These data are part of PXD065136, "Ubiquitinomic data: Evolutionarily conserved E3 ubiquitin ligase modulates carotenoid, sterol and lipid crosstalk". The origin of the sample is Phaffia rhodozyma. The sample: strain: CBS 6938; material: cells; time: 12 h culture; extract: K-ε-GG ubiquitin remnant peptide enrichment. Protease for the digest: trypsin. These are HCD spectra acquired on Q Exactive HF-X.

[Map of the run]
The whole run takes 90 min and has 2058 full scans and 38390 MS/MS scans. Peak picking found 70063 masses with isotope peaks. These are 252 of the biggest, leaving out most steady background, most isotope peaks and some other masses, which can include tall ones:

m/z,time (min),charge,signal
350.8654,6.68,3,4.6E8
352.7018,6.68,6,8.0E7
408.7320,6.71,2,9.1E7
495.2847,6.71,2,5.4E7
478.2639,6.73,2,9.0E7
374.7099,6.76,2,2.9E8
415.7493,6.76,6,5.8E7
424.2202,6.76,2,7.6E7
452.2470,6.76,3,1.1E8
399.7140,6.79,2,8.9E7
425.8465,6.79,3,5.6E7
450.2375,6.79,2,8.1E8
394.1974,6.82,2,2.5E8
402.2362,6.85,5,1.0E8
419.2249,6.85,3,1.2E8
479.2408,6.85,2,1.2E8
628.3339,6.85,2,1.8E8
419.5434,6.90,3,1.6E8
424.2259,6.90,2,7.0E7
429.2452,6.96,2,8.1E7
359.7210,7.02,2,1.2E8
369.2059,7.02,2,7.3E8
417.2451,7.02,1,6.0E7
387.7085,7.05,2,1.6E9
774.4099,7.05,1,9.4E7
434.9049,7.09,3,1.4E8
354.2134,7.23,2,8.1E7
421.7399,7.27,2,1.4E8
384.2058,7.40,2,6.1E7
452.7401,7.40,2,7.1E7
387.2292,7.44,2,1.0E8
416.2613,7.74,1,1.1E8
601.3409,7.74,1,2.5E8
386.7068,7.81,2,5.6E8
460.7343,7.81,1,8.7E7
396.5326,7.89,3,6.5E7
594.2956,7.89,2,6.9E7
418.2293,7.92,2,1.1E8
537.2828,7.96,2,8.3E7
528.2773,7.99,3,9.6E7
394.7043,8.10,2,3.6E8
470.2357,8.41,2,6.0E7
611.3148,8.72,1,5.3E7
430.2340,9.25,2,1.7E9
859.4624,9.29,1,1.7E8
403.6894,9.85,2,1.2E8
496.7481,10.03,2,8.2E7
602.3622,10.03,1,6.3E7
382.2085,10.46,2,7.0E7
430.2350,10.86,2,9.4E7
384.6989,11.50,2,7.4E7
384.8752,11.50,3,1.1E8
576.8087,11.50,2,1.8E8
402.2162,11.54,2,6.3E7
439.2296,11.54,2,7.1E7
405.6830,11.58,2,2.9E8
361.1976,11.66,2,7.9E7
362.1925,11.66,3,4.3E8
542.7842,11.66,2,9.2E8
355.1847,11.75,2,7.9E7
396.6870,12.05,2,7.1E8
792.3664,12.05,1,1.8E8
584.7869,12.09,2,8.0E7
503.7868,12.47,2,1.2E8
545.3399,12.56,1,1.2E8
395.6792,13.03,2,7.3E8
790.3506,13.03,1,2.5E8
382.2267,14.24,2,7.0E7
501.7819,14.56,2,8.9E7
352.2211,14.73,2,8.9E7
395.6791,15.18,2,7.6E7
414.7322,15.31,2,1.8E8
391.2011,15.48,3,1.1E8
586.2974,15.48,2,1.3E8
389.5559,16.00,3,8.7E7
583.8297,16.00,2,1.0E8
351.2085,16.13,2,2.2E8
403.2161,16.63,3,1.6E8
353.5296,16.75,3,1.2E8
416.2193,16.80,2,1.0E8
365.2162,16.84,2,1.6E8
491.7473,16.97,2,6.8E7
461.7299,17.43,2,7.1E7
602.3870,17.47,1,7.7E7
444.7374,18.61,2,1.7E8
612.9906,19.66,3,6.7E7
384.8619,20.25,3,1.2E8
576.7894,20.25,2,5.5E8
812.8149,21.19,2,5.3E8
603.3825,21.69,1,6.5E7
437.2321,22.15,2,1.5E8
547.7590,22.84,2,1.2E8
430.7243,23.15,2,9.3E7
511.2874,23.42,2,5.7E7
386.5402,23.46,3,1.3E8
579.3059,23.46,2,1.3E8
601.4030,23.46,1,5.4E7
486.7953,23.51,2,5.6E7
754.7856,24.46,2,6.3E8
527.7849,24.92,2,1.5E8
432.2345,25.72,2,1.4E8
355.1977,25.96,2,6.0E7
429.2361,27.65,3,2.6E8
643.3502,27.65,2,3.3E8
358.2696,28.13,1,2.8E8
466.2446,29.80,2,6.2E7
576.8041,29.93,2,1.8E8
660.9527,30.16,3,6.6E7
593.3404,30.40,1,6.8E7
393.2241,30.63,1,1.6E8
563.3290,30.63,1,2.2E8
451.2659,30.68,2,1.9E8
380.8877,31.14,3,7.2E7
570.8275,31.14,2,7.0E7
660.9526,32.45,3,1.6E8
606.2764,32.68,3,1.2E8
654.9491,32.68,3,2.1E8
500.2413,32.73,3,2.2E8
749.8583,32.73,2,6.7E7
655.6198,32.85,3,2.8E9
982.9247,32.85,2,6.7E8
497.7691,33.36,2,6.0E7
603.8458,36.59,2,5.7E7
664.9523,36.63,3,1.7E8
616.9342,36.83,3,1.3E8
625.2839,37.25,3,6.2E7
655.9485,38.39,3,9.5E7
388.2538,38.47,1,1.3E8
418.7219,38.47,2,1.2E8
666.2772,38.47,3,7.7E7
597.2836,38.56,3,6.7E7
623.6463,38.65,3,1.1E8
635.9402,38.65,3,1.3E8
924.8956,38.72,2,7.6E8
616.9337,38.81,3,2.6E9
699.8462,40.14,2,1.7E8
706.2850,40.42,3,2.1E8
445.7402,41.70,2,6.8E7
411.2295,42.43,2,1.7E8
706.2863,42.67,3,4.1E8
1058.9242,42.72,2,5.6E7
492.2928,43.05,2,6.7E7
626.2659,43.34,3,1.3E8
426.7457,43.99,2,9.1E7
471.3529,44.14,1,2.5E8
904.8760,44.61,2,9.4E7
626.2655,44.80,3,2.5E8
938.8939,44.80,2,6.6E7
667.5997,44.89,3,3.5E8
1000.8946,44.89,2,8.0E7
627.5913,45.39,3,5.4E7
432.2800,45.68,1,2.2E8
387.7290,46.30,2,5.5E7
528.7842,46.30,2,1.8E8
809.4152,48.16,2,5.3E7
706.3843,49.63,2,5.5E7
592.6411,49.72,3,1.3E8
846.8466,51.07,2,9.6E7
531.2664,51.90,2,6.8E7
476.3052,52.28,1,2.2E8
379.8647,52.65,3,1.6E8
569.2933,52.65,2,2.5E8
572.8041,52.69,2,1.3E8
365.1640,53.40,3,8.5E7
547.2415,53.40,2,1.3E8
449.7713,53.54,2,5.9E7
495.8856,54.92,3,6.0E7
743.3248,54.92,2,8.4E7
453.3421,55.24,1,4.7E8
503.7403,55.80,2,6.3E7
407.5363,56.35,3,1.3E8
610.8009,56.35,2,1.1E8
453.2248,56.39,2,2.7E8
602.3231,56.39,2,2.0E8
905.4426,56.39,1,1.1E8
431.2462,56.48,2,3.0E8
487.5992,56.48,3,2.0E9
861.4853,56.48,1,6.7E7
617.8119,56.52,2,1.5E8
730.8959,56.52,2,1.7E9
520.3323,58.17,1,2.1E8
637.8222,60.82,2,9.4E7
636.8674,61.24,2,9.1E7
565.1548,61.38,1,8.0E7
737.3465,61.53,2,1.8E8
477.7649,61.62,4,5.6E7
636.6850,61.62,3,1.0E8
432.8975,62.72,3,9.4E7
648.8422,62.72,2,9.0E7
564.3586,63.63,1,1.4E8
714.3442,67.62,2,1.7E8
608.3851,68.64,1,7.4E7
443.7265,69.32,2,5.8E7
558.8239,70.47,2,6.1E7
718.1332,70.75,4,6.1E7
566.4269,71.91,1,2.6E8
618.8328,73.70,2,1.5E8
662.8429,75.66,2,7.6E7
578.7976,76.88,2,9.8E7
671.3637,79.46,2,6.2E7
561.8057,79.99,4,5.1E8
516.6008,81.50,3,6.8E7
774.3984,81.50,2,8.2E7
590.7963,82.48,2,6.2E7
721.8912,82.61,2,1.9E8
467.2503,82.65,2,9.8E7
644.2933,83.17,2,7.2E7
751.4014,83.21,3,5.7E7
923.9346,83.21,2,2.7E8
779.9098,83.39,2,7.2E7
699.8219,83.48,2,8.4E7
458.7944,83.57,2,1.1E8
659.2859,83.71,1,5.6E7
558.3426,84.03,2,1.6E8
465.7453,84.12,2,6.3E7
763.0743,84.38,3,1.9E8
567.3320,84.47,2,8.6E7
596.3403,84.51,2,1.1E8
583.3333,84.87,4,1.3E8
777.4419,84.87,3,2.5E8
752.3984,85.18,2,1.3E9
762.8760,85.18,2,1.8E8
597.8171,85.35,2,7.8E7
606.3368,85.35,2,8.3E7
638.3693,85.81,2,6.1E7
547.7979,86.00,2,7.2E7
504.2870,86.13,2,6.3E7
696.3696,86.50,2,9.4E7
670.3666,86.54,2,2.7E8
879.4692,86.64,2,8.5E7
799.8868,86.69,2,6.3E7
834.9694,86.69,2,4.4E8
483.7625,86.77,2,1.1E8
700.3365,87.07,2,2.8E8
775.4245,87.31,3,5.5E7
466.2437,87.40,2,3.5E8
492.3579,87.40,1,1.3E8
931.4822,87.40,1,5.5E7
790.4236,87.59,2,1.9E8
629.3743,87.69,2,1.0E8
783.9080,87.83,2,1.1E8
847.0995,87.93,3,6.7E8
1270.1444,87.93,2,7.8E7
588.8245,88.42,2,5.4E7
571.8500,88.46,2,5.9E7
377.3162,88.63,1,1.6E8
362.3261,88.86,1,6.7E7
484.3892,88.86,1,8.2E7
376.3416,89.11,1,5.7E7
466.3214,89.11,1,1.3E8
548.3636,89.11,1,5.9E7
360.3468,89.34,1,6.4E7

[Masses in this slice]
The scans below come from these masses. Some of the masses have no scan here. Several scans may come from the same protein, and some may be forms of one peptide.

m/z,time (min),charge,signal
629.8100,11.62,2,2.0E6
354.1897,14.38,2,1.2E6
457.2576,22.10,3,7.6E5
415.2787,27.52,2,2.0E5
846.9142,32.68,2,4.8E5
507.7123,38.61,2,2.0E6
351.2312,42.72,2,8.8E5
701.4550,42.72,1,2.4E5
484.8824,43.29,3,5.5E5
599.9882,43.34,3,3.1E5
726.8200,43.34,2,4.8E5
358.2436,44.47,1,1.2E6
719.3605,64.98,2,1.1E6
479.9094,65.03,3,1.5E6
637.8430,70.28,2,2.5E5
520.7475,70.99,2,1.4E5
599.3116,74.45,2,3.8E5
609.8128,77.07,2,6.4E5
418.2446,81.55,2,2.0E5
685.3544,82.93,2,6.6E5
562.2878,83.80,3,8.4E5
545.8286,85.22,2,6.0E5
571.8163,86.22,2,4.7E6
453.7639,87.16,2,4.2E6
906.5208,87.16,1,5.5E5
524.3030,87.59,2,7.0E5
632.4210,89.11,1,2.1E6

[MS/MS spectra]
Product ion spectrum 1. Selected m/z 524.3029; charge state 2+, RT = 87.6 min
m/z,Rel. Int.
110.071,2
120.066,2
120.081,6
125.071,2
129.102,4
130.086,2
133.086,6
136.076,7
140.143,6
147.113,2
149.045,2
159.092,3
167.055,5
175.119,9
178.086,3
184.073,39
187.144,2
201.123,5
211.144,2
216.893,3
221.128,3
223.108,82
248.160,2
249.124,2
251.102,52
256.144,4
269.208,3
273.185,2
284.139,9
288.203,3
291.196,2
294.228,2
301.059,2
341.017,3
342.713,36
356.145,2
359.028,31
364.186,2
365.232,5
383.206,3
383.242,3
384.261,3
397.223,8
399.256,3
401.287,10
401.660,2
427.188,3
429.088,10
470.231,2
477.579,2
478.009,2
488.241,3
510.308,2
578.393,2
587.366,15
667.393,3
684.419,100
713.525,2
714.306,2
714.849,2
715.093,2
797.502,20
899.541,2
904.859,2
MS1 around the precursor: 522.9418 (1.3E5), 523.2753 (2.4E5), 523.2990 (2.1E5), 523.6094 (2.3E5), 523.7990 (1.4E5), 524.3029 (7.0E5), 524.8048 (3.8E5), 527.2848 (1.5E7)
Best hit: SYLPWLIR, confident, 99%
Peak identities: {"imm Y": 136.076, "imm W": 159.092, "y1": 175.119, "int(LP)": 211.144, "a2": 223.108, "b2": 251.102, "int(PW-28)": 256.144, "int(PW)": 284.139, "y2": 288.203, "y5(2+)": 342.713, "b3": 364.186, "y3-17": 384.261, "int(LPW)": 397.223, "y6(2+)": 399.256, "y3": 401.287, "int(LPWL)": 510.308, "y4": 587.366, "y5-17": 667.393, "y5": 684.419, "y6": 797.502}

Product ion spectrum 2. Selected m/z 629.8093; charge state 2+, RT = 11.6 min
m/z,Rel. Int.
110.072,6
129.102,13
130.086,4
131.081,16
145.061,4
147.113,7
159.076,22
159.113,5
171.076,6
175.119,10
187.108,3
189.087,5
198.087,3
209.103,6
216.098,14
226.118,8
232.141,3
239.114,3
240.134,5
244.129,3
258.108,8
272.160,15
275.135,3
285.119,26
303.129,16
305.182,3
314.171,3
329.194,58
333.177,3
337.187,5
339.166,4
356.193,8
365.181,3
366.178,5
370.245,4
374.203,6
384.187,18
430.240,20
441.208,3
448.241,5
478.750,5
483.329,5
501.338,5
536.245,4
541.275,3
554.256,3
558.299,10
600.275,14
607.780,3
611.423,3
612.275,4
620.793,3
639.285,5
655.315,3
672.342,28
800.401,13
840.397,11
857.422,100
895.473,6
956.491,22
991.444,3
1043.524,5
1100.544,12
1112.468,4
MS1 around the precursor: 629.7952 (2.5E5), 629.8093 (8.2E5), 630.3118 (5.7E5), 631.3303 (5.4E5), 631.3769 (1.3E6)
Best hit: SAGSVGQNQTPGR, confident, 99%
Peak identities: {"a2": 131.081, "int(GS)": 145.061, "b2": 159.076, "int(SV-28)": 159.113, "y1": 175.119, "int(SV)": 187.108, "b3-18": 198.087, "b3": 216.098, "int(GSV-18)": 226.118, "y2": 232.141, "int(GSV)": 244.129, "a4": 275.135, "b4-18": 285.119, "b4": 303.129, "y3": 329.194, "b5-18": 384.187, "y4": 430.240, "b6-18": 441.208, "y9(2+)": 478.750, "y5-17": 541.275, "y5": 558.299, "y6-17": 655.315, "y6": 672.342, "y7": 800.401, "y8-17": 840.397, "y8": 857.422, "y9": 956.491, "y10": 1043.524, "y11": 1100.544}

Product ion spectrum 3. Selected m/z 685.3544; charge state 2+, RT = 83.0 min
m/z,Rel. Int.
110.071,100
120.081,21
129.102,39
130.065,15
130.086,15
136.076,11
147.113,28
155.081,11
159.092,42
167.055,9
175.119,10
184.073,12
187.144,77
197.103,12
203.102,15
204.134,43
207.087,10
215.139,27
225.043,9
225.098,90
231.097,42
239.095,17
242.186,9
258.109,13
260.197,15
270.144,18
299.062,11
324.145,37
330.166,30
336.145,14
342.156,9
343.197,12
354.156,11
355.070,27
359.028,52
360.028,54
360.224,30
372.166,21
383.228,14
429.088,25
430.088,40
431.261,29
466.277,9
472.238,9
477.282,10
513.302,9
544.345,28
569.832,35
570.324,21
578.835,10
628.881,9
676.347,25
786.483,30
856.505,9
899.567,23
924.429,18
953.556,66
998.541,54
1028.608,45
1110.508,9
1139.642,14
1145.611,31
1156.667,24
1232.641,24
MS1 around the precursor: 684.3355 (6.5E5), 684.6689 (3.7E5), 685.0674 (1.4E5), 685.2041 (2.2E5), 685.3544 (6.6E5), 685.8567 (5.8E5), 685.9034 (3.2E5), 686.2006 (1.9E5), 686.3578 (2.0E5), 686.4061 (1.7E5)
Best hit: HSFPNLNNWLK, confident, 99%
Peak identities: {"imm H": 110.071, "imm F": 120.081, "y1-18": 129.102, "y1-17": 130.086, "y1": 147.113, "imm W": 159.092, "a2": 197.103, "b2-18": 207.087, "b2": 225.098, "y2-18": 242.186, "y2": 260.197, "b3-18": 354.156, "b3": 372.166, "precursor-18(2+)": 676.347, "b8": 924.429, "y8": 998.541, "b9": 1110.508, "y9": 1145.611, "y10": 1232.641}

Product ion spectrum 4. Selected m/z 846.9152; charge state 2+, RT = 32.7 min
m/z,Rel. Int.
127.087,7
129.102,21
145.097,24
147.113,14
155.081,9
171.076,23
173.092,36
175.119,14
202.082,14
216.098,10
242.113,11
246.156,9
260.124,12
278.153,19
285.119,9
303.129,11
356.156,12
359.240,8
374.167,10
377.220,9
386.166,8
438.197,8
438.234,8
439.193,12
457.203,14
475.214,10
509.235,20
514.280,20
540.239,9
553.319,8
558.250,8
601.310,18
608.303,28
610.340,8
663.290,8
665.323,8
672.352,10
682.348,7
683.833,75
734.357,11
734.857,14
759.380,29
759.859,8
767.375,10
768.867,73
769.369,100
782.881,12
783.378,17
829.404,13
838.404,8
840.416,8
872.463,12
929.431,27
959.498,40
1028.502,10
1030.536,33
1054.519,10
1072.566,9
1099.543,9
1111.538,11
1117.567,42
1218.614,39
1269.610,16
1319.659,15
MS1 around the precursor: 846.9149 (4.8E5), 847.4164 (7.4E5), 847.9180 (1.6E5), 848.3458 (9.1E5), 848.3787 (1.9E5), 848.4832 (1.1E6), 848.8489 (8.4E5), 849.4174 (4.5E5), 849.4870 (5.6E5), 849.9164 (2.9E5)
Best hit: TASNTTSASLSASHVMK, confident, 99%
Peak identities: {"y1-18": 129.102, "a2": 145.097, "y1": 147.113, "b2-18": 155.081, "b2": 173.092, "int(SN)": 202.082, "int(NT)": 216.098, "b3-18": 242.113, "b3": 260.124, "y2": 278.153, "int(SNT-18)": 285.119, "int(SNT)": 303.129, "b4-18": 356.156, "b4": 374.167, "y3": 377.220, "b5-18": 457.203, "b5": 475.214, "y4": 514.280, "b6-18": 558.250, "y5": 601.310, "b7": 663.290, "y6": 672.352, "y7": 759.380, "precursor-17(2+)": 838.404, "y8": 872.463, "y9": 959.498, "y10": 1030.536, "y11": 1117.567, "y12": 1218.614, "y13": 1319.659}

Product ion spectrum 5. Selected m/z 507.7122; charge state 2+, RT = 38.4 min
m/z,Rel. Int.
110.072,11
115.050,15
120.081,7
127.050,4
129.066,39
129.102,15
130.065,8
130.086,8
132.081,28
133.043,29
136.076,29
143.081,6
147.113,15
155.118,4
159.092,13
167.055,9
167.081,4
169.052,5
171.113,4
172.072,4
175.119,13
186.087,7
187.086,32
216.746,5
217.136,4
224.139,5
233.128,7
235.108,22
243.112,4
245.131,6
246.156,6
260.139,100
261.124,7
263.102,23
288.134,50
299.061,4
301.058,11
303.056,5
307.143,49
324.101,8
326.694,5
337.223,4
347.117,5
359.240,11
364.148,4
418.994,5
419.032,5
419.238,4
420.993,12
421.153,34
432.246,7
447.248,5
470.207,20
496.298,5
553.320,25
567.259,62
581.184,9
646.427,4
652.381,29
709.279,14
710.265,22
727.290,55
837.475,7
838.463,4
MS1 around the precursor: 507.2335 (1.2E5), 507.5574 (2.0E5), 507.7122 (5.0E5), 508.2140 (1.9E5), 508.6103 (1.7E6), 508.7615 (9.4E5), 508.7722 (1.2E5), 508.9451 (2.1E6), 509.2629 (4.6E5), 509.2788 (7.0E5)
Best hit: TWC[Carbamidomethyl]PYC[Carbamidomethyl]K, confident, 99%
Peak identities: {"y1-18": 129.102, "y1-17": 130.086, "imm C(cam)": 133.043, "imm Y": 136.076, "y1": 147.113, "imm W": 159.092, "int(PY-28)": 233.128, "a2": 260.139, "int(PY)": 261.124, "b2": 288.134, "y2": 307.143, "int(YC[Carbamidomethyl])": 324.101, "int(WC[Carbamidomethyl])": 347.117, "y5(2+)": 364.148, "int(C[Carbamidomethyl]PY)": 421.153, "y3": 470.207, "y4": 567.259, "int(C[Carbamidomethyl]PYC[Carbamidomethyl])": 581.184, "y5-17": 710.265, "y5": 727.290}

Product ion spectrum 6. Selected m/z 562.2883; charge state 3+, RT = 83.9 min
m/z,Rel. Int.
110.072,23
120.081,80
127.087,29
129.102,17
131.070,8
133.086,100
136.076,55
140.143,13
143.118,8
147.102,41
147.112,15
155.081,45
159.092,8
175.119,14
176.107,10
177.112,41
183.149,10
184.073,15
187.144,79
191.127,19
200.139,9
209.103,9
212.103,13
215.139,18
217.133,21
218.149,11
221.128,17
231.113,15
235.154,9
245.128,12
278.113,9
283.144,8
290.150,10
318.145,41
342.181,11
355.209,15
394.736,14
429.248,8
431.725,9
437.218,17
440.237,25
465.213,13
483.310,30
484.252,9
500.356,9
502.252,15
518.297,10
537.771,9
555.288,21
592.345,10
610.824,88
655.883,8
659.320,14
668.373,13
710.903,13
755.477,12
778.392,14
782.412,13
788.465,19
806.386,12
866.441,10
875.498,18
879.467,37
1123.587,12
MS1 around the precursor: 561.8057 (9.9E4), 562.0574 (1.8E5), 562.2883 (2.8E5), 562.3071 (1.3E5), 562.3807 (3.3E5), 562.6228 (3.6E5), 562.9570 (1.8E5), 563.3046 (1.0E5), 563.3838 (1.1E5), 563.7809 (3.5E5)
Best hit: GPYFPPFPNLAEHAK, confident, 99%
Peak identities: {"imm H": 110.072, "imm F": 120.081, "a2": 127.087, "y1-18": 129.102, "imm Y": 136.076, "y1": 147.112, "b2": 155.081, "y2-18": 200.139, "int(HA)": 209.103, "int(PN)": 212.103, "int(FP-28)": 217.133, "y2": 218.149, "int(FP)": 245.128, "a3": 290.150, "b3": 318.145, "int(FPP)": 342.181, "y3": 355.209, "y8-17(2+)": 431.725, "a4": 437.218, "y8(2+)": 440.237, "b4": 465.213, "y4": 484.252, "y5": 555.288, "y11(2+)": 610.824, "b6": 659.320, "y6": 668.373, "a7": 778.392, "y7": 782.412, "b7": 806.386, "y8": 879.467, "y10": 1123.587}

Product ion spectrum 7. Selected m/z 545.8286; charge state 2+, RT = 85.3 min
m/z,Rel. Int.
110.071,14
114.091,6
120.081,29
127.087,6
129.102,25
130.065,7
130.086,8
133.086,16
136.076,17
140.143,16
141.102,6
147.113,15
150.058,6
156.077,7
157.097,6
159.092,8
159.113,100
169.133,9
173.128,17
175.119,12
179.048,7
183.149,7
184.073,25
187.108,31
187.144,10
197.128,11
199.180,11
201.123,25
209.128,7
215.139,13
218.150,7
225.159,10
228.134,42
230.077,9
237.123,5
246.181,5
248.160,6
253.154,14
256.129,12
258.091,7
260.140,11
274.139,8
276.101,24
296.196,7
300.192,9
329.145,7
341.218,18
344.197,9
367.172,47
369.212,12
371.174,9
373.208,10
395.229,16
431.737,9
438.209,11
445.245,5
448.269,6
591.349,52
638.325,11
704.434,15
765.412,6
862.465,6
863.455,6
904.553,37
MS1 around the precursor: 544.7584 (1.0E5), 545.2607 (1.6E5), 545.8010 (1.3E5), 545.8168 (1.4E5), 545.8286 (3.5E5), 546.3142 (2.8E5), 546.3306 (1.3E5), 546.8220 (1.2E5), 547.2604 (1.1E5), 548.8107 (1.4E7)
Best hit: SVSLLPVFTK, confident, 99%
Peak identities: {"imm F": 120.081, "y1-18": 129.102, "y1-17": 130.086, "y1": 147.113, "a2": 159.113, "b2": 187.108, "y2": 248.160, "b3-18": 256.129, "b3": 274.139, "int(VSL)": 300.192, "int(PVF)": 344.197, "b4-18": 369.212, "y3": 395.229, "int(PVFT)": 445.245, "y5": 591.349, "y6": 704.434, "y8": 904.553}

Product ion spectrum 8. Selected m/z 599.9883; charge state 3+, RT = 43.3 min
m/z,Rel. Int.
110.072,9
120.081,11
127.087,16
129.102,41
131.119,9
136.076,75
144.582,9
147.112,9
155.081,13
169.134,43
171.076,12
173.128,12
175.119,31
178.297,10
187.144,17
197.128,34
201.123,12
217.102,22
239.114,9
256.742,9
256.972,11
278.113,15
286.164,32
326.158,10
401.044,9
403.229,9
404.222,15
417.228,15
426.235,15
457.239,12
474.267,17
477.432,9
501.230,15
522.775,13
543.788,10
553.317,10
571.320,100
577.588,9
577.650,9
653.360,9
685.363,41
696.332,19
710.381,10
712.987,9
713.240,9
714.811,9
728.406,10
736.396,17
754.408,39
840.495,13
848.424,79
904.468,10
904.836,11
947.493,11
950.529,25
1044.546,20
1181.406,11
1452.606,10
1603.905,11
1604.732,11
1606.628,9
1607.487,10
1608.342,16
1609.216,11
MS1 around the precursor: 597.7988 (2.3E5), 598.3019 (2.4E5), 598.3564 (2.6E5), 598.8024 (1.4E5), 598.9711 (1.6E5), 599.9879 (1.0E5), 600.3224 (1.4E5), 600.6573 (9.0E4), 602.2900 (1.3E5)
Best hit: GPSSKPVTPVYNPAVER, confident, 99%
Peak identities: {"a2": 127.087, "imm Y": 136.076, "b2": 155.081, "int(PV-28)": 169.134, "int(VT-28)": 173.128, "y1": 175.119, "int(PV)": 197.128, "int(VT)": 201.123, "int(YN)": 278.113, "y5(2+)": 286.164, "y3": 403.229, "b9-18(2+)": 417.228, "b9(2+)": 426.235, "b5": 457.239, "y4": 474.267, "y9(2+)": 522.775, "y5": 571.320, "b7": 653.360, "y6": 685.363, "b8-18": 736.396, "b8": 754.408, "y7": 848.424, "y8": 947.493, "b10": 950.529, "y9": 1044.546}

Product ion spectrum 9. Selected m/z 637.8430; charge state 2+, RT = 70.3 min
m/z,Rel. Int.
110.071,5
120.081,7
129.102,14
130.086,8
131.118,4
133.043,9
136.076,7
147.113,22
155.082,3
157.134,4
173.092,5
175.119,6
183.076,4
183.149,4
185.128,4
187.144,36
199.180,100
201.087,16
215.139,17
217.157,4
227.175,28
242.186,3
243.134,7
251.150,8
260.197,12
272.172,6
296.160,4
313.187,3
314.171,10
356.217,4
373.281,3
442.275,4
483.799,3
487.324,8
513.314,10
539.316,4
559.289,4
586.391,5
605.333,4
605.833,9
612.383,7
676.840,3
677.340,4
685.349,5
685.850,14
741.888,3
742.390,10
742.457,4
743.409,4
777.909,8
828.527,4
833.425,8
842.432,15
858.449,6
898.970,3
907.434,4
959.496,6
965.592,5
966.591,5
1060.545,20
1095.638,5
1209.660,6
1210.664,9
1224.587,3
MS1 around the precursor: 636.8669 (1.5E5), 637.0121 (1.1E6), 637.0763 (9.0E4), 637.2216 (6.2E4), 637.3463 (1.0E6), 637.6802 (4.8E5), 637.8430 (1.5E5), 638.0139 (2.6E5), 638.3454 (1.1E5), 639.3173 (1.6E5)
Best hit: TITTDMVAAVPR, confident, 99%
Peak identities: {"y1": 175.119, "a2": 187.144, "b2": 215.139, "y2": 272.172, "y4": 442.275, "y5": 513.314, "y6": 612.383, "y8": 858.449, "y9": 959.496, "y10": 1060.545}

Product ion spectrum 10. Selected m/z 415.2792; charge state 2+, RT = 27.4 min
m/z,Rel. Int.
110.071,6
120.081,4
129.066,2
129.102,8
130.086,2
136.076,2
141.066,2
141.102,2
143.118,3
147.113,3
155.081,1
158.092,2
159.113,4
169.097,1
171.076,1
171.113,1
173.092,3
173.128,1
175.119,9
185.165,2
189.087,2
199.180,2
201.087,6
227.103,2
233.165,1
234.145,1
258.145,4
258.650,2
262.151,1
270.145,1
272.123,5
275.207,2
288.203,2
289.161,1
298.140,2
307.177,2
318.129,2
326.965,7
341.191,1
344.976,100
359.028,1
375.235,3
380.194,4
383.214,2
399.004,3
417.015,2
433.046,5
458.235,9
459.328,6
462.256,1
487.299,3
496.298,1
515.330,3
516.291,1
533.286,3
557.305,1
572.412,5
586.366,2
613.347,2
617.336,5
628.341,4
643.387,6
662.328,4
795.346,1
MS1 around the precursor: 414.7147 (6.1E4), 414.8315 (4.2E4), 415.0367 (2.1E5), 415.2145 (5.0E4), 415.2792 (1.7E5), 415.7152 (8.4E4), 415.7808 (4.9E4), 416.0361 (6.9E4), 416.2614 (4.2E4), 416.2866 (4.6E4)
Best hit: SGLIAIKK, probable, 90%
Peak identities: {"y1-18": 129.102, "y1-17": 130.086, "y1": 147.113, "b3": 258.145, "y2": 275.207, "y4": 459.328, "y5": 572.412}
Probable second peptide in the scan: APEMLGGR (2+, m/z 415.71): b2 169.097, y1 175.119, y3 289.161, b3 298.140, y5 533.286, y6 662.328

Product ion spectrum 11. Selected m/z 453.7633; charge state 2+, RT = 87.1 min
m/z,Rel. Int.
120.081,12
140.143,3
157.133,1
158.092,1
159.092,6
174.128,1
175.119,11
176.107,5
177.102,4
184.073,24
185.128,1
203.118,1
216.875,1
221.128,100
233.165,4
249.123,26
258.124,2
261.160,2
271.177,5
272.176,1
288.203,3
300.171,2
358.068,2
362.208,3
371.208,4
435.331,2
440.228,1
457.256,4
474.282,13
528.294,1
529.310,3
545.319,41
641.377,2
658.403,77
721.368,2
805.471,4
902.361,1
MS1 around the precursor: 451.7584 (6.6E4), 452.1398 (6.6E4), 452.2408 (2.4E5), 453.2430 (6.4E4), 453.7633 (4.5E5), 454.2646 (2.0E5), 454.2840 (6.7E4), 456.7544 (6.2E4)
Best hit: TFLAWLR, confident, 99%
Peak identities: {"imm F": 120.081, "int(LA-28)": 157.133, "y1-17": 158.092, "imm W": 159.092, "y1": 175.119, "int(LA)": 185.128, "a2": 221.128, "int(FL-28)": 233.165, "b2": 249.123, "int(AW)": 258.124, "int(FL)": 261.160, "y2-17": 271.177, "int(WL-28)": 272.176, "y2": 288.203, "int(WL)": 300.171, "b3": 362.208, "int(LAW)": 371.208, "y3-17": 457.256, "y3": 474.282, "y4-17": 528.294, "y4": 545.319, "y5-17": 641.377, "y5": 658.403, "y6": 805.471}

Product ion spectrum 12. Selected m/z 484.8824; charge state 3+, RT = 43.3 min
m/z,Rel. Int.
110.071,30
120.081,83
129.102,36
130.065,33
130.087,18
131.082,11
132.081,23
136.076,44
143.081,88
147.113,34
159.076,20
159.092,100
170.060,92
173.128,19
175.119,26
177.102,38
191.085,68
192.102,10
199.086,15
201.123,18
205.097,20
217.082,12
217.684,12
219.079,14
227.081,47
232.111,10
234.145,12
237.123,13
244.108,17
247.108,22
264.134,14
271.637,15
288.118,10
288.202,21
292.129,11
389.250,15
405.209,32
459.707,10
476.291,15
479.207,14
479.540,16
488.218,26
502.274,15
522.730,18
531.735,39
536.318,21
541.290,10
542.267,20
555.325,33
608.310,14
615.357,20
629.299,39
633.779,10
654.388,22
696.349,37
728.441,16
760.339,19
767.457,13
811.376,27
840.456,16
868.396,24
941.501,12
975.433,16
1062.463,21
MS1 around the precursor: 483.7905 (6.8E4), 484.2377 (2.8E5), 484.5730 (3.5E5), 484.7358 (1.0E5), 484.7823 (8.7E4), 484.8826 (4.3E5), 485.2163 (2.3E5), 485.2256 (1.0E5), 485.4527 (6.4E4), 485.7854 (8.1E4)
Best hit: WGFSGGTMSHGNSK, confident, 99%
Peak identities: {"imm H": 110.071, "imm F": 120.081, "y1-18": 129.102, "y1-17": 130.087, "y1": 147.113, "imm W": 159.092, "y2": 234.145, "b2": 244.108, "y5(2+)": 271.637, "int(GFS)": 292.129, "y4": 405.209, "y9(2+)": 459.707, "precursor-17(3+)": 479.207, "precursor-17(3+) isotope": 479.540, "y10(2+)": 488.218, "y11-18(2+)": 522.730, "y11(2+)": 531.735, "y5": 542.267, "y6": 629.299, "y13(2+)": 633.779, "y7": 760.339, "y10": 975.433, "y11": 1062.463}
Probable second peptide in the scan: SMQYTDAVAHTVK (3+, m/z 484.24): b2 219.079, y5 555.325, y6 654.388, y8 840.456, y9 941.501

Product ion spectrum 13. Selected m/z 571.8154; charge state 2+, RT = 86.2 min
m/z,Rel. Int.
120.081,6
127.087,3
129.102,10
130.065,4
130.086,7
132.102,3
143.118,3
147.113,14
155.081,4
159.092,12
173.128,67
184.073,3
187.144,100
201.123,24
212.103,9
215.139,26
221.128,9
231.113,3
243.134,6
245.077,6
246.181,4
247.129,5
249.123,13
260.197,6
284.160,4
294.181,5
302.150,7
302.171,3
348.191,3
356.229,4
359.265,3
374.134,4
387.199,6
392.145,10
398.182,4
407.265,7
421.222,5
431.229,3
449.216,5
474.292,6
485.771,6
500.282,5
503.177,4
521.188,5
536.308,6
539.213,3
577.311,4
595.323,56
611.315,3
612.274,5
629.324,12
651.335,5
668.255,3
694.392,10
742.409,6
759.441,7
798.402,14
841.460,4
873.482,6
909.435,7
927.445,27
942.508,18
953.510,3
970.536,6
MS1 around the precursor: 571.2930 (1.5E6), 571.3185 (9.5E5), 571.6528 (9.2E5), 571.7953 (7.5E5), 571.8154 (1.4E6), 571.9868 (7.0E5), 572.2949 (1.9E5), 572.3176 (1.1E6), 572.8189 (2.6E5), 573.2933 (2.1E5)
Best hit: TVTFVPGFFK, confident, 99%
Peak identities: {"imm F": 120.081, "y1-18": 129.102, "y1-17": 130.086, "y1": 147.113, "a2": 173.128, "b2": 201.123, "b3-18": 284.160, "y2": 294.181, "int(PGF)": 302.150, "b3": 302.171, "int(VTF)": 348.191, "b4-18": 431.229, "int(PGFF)": 449.216, "y5": 595.323, "y6": 694.392, "y7": 841.460, "y8": 942.508}
Probable second peptide in the scan: TLEFDEFLK (2+, m/z 571.29): b2 215.139, y2 260.197, y3 407.265, y4 536.308, y5 651.335, y6 798.402, y7 927.445

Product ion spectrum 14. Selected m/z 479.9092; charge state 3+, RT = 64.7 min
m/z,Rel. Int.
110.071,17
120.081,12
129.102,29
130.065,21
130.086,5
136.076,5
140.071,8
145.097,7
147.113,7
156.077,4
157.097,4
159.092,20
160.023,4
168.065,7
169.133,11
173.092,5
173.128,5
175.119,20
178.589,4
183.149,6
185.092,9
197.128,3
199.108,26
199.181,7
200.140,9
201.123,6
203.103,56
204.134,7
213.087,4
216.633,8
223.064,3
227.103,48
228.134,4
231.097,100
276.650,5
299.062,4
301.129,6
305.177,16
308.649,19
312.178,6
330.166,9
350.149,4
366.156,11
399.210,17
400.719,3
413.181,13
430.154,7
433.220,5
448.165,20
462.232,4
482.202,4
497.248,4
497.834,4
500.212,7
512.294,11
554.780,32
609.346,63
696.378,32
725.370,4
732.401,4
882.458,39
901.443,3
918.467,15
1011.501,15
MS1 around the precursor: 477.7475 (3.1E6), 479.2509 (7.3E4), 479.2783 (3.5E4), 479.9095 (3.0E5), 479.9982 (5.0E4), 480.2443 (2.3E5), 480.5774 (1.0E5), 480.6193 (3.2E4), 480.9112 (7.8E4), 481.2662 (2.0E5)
Best hit: TEVPEWSPLSHR, confident, 99%
Peak identities: {"imm H": 110.071, "int(SP-28)": 157.097, "imm W": 159.092, "int(VP-28)": 169.133, "int(LS-28)": 173.128, "y1": 175.119, "int(SP)": 185.092, "int(VP)": 197.128, "int(PE-28)": 199.108, "int(LS)": 201.123, "a2": 203.103, "b2-18": 213.087, "int(PE)": 227.103, "b2": 231.097, "y5(2+)": 305.177, "y2": 312.178, "b3": 330.166, "y3": 399.210, "int(PEW)": 413.181, "y7-17(2+)": 433.220, "y8-18(2+)": 497.248, "int(PEWS)": 500.212, "y4": 512.294, "y9(2+)": 554.780, "y5": 609.346, "y6": 696.378, "y7": 882.458, "y8": 1011.501}

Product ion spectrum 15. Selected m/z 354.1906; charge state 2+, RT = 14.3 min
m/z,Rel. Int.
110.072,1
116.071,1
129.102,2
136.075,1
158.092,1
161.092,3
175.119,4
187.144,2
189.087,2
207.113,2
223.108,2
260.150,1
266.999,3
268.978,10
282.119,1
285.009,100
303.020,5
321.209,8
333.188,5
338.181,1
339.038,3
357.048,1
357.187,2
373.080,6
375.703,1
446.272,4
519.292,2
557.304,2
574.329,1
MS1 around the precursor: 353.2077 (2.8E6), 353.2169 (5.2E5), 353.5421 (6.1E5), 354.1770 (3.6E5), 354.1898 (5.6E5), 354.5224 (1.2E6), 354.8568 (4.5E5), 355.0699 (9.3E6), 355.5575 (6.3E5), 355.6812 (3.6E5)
Best hit: not identified

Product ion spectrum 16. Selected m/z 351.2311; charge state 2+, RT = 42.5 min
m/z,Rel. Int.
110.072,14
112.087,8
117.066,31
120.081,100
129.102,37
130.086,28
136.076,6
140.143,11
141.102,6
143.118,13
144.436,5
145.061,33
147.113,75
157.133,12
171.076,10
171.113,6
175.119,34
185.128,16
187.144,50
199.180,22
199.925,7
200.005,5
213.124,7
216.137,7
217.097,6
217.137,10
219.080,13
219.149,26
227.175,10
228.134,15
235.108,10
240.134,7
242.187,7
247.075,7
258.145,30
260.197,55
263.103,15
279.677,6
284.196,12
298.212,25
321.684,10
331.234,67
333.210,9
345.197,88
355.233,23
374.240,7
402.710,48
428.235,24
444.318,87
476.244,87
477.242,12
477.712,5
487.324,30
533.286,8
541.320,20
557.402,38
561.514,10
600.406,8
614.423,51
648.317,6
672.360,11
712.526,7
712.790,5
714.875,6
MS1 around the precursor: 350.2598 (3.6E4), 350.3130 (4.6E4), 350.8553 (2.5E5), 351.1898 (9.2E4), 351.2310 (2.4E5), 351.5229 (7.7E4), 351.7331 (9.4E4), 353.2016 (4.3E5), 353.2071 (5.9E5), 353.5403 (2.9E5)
Compared with scan 10, this peptide measures about 128.10 Da lighter. The peaks in common include that scan's b3 and y1. Shifted by that mass: scan 10's y4 to 331.234 (y3 here), y5 to 444.318 (y4 here).
Best hit: SGLIAIK, confident, 99%
Peak identities: {"a2": 117.066, "y1-18": 129.102, "y1-17": 130.086, "b2": 145.061, "y1": 147.113, "b3-18": 240.134, "y2-18": 242.187, "b3": 258.145, "y2": 260.197, "int(GLI)": 284.196, "int(LIA)": 298.212, "y3": 331.234, "int(GLIA)": 355.233, "y4": 444.318, "y5": 557.402, "y6": 614.423}

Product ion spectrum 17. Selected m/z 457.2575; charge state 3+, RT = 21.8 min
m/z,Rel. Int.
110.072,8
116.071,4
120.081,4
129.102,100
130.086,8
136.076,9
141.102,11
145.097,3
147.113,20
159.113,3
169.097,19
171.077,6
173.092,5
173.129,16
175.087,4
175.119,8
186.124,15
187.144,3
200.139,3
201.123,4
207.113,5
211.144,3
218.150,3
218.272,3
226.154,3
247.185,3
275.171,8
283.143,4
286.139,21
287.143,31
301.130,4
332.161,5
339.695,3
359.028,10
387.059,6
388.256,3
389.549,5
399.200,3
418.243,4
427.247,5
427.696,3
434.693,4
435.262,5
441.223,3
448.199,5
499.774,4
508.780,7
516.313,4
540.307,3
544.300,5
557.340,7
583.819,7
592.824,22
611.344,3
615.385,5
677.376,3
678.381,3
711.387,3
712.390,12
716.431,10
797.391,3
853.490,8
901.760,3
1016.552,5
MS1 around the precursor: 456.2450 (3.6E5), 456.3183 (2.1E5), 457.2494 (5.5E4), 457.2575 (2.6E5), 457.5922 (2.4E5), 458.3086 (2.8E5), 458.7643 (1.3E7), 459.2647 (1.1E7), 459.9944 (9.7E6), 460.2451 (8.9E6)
Best hit: GKPAYHTVQIGAK, confident, 99%
Peak identities: {"imm H": 110.072, "y1-18": 129.102, "y1-17": 130.086, "imm Y": 136.076, "y1": 147.113, "b2-17": 169.097, "b2": 186.124, "y2-18": 200.139, "y2-17": 201.123, "y2": 218.150, "y3": 275.171, "int(PAY)": 332.161, "y4": 388.256, "y8-18(2+)": 418.243, "y8(2+)": 427.247, "y9-18(2+)": 499.774, "y9(2+)": 508.780, "y5": 516.313, "y10(2+)": 544.300, "y11-18(2+)": 583.819, "y11(2+)": 592.824, "y6": 615.385, "y7": 716.431, "y8": 853.490, "y9": 1016.552}

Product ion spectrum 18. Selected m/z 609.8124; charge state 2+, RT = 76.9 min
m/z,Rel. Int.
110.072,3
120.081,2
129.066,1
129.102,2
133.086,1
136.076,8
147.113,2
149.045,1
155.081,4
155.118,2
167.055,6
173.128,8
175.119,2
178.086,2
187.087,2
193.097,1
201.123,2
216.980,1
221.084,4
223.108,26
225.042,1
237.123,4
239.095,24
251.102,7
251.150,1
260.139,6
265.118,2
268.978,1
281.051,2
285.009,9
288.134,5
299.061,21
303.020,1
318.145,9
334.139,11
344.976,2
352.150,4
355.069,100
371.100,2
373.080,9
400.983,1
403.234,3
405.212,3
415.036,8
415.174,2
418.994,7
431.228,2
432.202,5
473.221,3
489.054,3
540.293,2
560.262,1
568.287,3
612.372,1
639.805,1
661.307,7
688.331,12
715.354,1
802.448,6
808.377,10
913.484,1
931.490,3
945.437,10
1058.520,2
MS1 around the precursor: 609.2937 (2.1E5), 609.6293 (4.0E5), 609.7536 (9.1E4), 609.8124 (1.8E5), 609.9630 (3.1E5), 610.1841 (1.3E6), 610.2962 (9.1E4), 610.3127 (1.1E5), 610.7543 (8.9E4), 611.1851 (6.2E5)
Best hit: TWEPLC[Carbamidomethyl]VSVK, probable, 90%
Peak identities: {"y1-18": 129.102, "y1": 147.113, "a2": 260.139, "b2": 288.134, "y7": 802.448, "y8-18": 913.484, "y8": 931.490}
Probable second peptide in the scan: SYTVPGYLHFTQPC[Carbamidomethyl]R (3+, m/z 609.30): y1 175.119, b2 251.102, b3 352.150, y3 432.202, y4 560.262, y5 661.307, y6 808.377, y7 945.437, y8 1058.520

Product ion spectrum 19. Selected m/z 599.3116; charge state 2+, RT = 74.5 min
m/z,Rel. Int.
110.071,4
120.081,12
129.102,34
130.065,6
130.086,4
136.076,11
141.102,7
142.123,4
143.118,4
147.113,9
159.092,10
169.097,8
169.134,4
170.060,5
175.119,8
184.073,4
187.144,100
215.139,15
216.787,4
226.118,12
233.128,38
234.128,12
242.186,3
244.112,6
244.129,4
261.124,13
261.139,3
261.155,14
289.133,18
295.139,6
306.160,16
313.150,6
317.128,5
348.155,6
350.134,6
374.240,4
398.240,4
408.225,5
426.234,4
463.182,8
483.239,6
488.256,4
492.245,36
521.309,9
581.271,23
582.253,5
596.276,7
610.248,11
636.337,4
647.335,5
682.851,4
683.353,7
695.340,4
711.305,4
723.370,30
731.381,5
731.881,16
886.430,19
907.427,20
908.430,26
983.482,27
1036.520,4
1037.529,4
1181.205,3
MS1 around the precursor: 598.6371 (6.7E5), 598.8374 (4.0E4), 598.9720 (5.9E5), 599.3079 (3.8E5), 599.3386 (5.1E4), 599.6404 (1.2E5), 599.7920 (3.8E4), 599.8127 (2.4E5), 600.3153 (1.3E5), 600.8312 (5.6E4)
Best hit: TIPYSDFINK, confident, 99%
Peak identities: {"imm F": 120.081, "y1-18": 129.102, "y1-17": 130.086, "imm Y": 136.076, "y1": 147.113, "a2": 187.144, "b2": 215.139, "int(PY-28)": 233.128, "y2-17": 244.129, "int(PY)": 261.124, "y2": 261.155, "int(PYS)": 348.155, "int(SDF)": 350.134, "y3": 374.240, "int(PYSD)": 463.182, "y8-18(2+)": 483.239, "y8(2+)": 492.245, "y4": 521.309, "int(PYSDF)": 610.248, "y5": 636.337, "y6": 723.370, "y7": 886.430, "y8": 983.482}

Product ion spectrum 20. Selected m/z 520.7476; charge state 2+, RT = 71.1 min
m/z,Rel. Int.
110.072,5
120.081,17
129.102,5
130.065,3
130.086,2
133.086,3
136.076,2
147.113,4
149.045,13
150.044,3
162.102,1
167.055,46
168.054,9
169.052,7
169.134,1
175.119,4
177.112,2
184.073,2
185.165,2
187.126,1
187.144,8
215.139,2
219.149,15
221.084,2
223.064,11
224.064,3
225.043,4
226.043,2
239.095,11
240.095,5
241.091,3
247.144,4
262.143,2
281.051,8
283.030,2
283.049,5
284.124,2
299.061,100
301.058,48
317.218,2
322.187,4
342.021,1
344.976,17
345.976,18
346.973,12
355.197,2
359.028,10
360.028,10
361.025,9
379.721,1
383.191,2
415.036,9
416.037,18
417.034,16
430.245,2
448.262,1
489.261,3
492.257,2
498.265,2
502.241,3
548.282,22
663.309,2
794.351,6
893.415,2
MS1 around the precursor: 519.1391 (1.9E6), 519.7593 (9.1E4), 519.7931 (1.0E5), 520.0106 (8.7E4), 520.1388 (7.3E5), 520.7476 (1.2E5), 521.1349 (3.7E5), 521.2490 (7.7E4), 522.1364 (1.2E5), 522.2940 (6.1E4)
Best hit: FVMDPEFR, probable, 90%
Peak identities: {"imm F": 120.081, "y1": 175.119, "a2": 219.149, "b2": 247.144, "y2": 322.187, "y4": 548.282, "y5": 663.309, "y6": 794.351, "y7": 893.415}

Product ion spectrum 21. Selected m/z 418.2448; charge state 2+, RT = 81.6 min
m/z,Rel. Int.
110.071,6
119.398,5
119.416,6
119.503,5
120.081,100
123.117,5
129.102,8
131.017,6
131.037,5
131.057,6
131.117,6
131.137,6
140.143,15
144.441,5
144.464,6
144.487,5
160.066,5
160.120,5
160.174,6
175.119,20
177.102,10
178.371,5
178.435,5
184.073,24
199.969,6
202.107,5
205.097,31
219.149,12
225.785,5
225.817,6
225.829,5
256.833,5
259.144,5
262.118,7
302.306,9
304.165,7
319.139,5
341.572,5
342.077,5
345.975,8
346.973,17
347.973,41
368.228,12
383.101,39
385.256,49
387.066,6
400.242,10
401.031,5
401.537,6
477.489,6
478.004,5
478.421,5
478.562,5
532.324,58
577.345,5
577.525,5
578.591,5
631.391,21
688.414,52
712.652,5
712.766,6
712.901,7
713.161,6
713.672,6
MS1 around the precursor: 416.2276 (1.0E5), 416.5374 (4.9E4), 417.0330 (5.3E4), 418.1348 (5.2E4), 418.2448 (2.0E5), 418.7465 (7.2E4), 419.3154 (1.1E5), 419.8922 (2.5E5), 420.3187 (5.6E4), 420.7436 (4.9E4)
Best hit: FGVFPLR, confident, 98%
Peak identities: {"imm F": 120.081, "y1": 175.119, "a2": 177.102, "b2": 205.097, "b3": 304.165, "y3-17": 368.228, "y3": 385.256, "y4": 532.324, "y5": 631.391, "y6": 688.414}

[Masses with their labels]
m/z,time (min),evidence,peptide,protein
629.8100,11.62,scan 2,SAGSVGQNQTPGR,Large ribosomal subunit protein uL3m (A0A0F7SW86)
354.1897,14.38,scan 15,unknown,-
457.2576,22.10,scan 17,GKPAYHTVQIGAK,Large ribosomal subunit protein uL3m (A0A0F7SW86)
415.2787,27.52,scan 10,SGLIAIKK,Large ribosomal subunit protein uL3m (A0A0F7SW86)
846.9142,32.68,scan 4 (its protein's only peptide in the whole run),TASNTTSASLSASHVMK,WD40/YVTN repeat-like-containing domain (A0A0F7SKR2) (rests on one peptide)
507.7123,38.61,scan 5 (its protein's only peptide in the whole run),TWC[Carbamidomethyl]PYC[Carbamidomethyl]K,Glutaredoxin and related proteins (A0A0F7SHF7) (rests on one peptide)
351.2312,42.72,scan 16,SGLIAIK,Large ribosomal subunit protein uL3m (A0A0F7SW86)
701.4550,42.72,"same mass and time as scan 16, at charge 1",SGLIAIK,Large ribosomal subunit protein uL3m (A0A0F7SW86)
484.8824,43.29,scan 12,WGFSGGTMSHGNSK,Large ribosomal subunit protein uL3m (A0A0F7SW86)
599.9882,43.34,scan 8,GPSSKPVTPVYNPAVER,Large ribosomal subunit protein uL3m (A0A0F7SW86)
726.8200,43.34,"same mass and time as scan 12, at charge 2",WGFSGGTMSHGNSK,Large ribosomal subunit protein uL3m (A0A0F7SW86)
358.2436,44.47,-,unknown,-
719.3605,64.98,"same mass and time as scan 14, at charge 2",TEVPEWSPLSHR,Large ribosomal subunit protein uL3m (A0A0F7SW86)
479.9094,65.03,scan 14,TEVPEWSPLSHR,Large ribosomal subunit protein uL3m (A0A0F7SW86)
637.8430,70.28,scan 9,TITTDMVAAVPR,Large ribosomal subunit protein uL3m (A0A0F7SW86)
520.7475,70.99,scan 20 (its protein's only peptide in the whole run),FVMDPEFR,Uncharacterized protein (A0A0F7STJ0) (rests on one peptide)
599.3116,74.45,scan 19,TIPYSDFINK,DNA topoisomerase 2 (A0A0F7SSL3)
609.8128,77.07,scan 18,TWEPLC[Carbamidomethyl]VSVK,Predicted GTPase (A0A0F7SWV0)
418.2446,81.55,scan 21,FGVFPLR,DNA topoisomerase 2 (A0A0F7SSL3)
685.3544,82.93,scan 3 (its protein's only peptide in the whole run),HSFPNLNNWLK,Glutathione S-transferase omega-like 2 (A0A0F7SL59) (rests on one peptide)
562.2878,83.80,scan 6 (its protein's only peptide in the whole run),GPYFPPFPNLAEHAK,Small ribosomal subunit protein uS19m (A0A0F7SW23) (rests on one peptide)
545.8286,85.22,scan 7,SVSLLPVFTK,Predicted GTPase (A0A0F7SWV0)
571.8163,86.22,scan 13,TVTFVPGFFK,DNA topoisomerase 2 (A0A0F7SSL3)
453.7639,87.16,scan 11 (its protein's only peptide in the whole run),TFLAWLR,DUF202 domain-containing protein (A0A0F7SIG3) (rests on one peptide)
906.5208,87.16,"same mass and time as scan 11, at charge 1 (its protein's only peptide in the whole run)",TFLAWLR,DUF202 domain-containing protein (A0A0F7SIG3) (rests on one peptide)
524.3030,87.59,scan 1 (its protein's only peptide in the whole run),SYLPWLIR,Trehalase-like N-terminal domain-containing protein (A0A0F7SF10) (rests on one peptide)
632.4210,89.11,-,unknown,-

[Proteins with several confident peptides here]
- Scans 2, 8, 9, 10, 12, 14, 16 and 17: 8 peptides of Large ribosomal subunit protein uL3m (A0A0F7SW86, Phaffia rhodozyma). These scans cover residues 98-109, 1254-1290, 1327-1339, 1432-1445 and 1449-1461 of its 1571 residues.
- Scans 7 and 18: 2 peptides of Predicted GTPase (A0A0F7SWV0, Phaffia rhodozyma). These scans cover residues 217-226 and 265-274 of its 335 residues.
- Scans 13, 19 and 21: 3 peptides of DNA topoisomerase 2 (A0A0F7SSL3, Phaffia rhodozyma). These scans cover residues 152-161, 568-574 and 765-774 of its 1501 residues.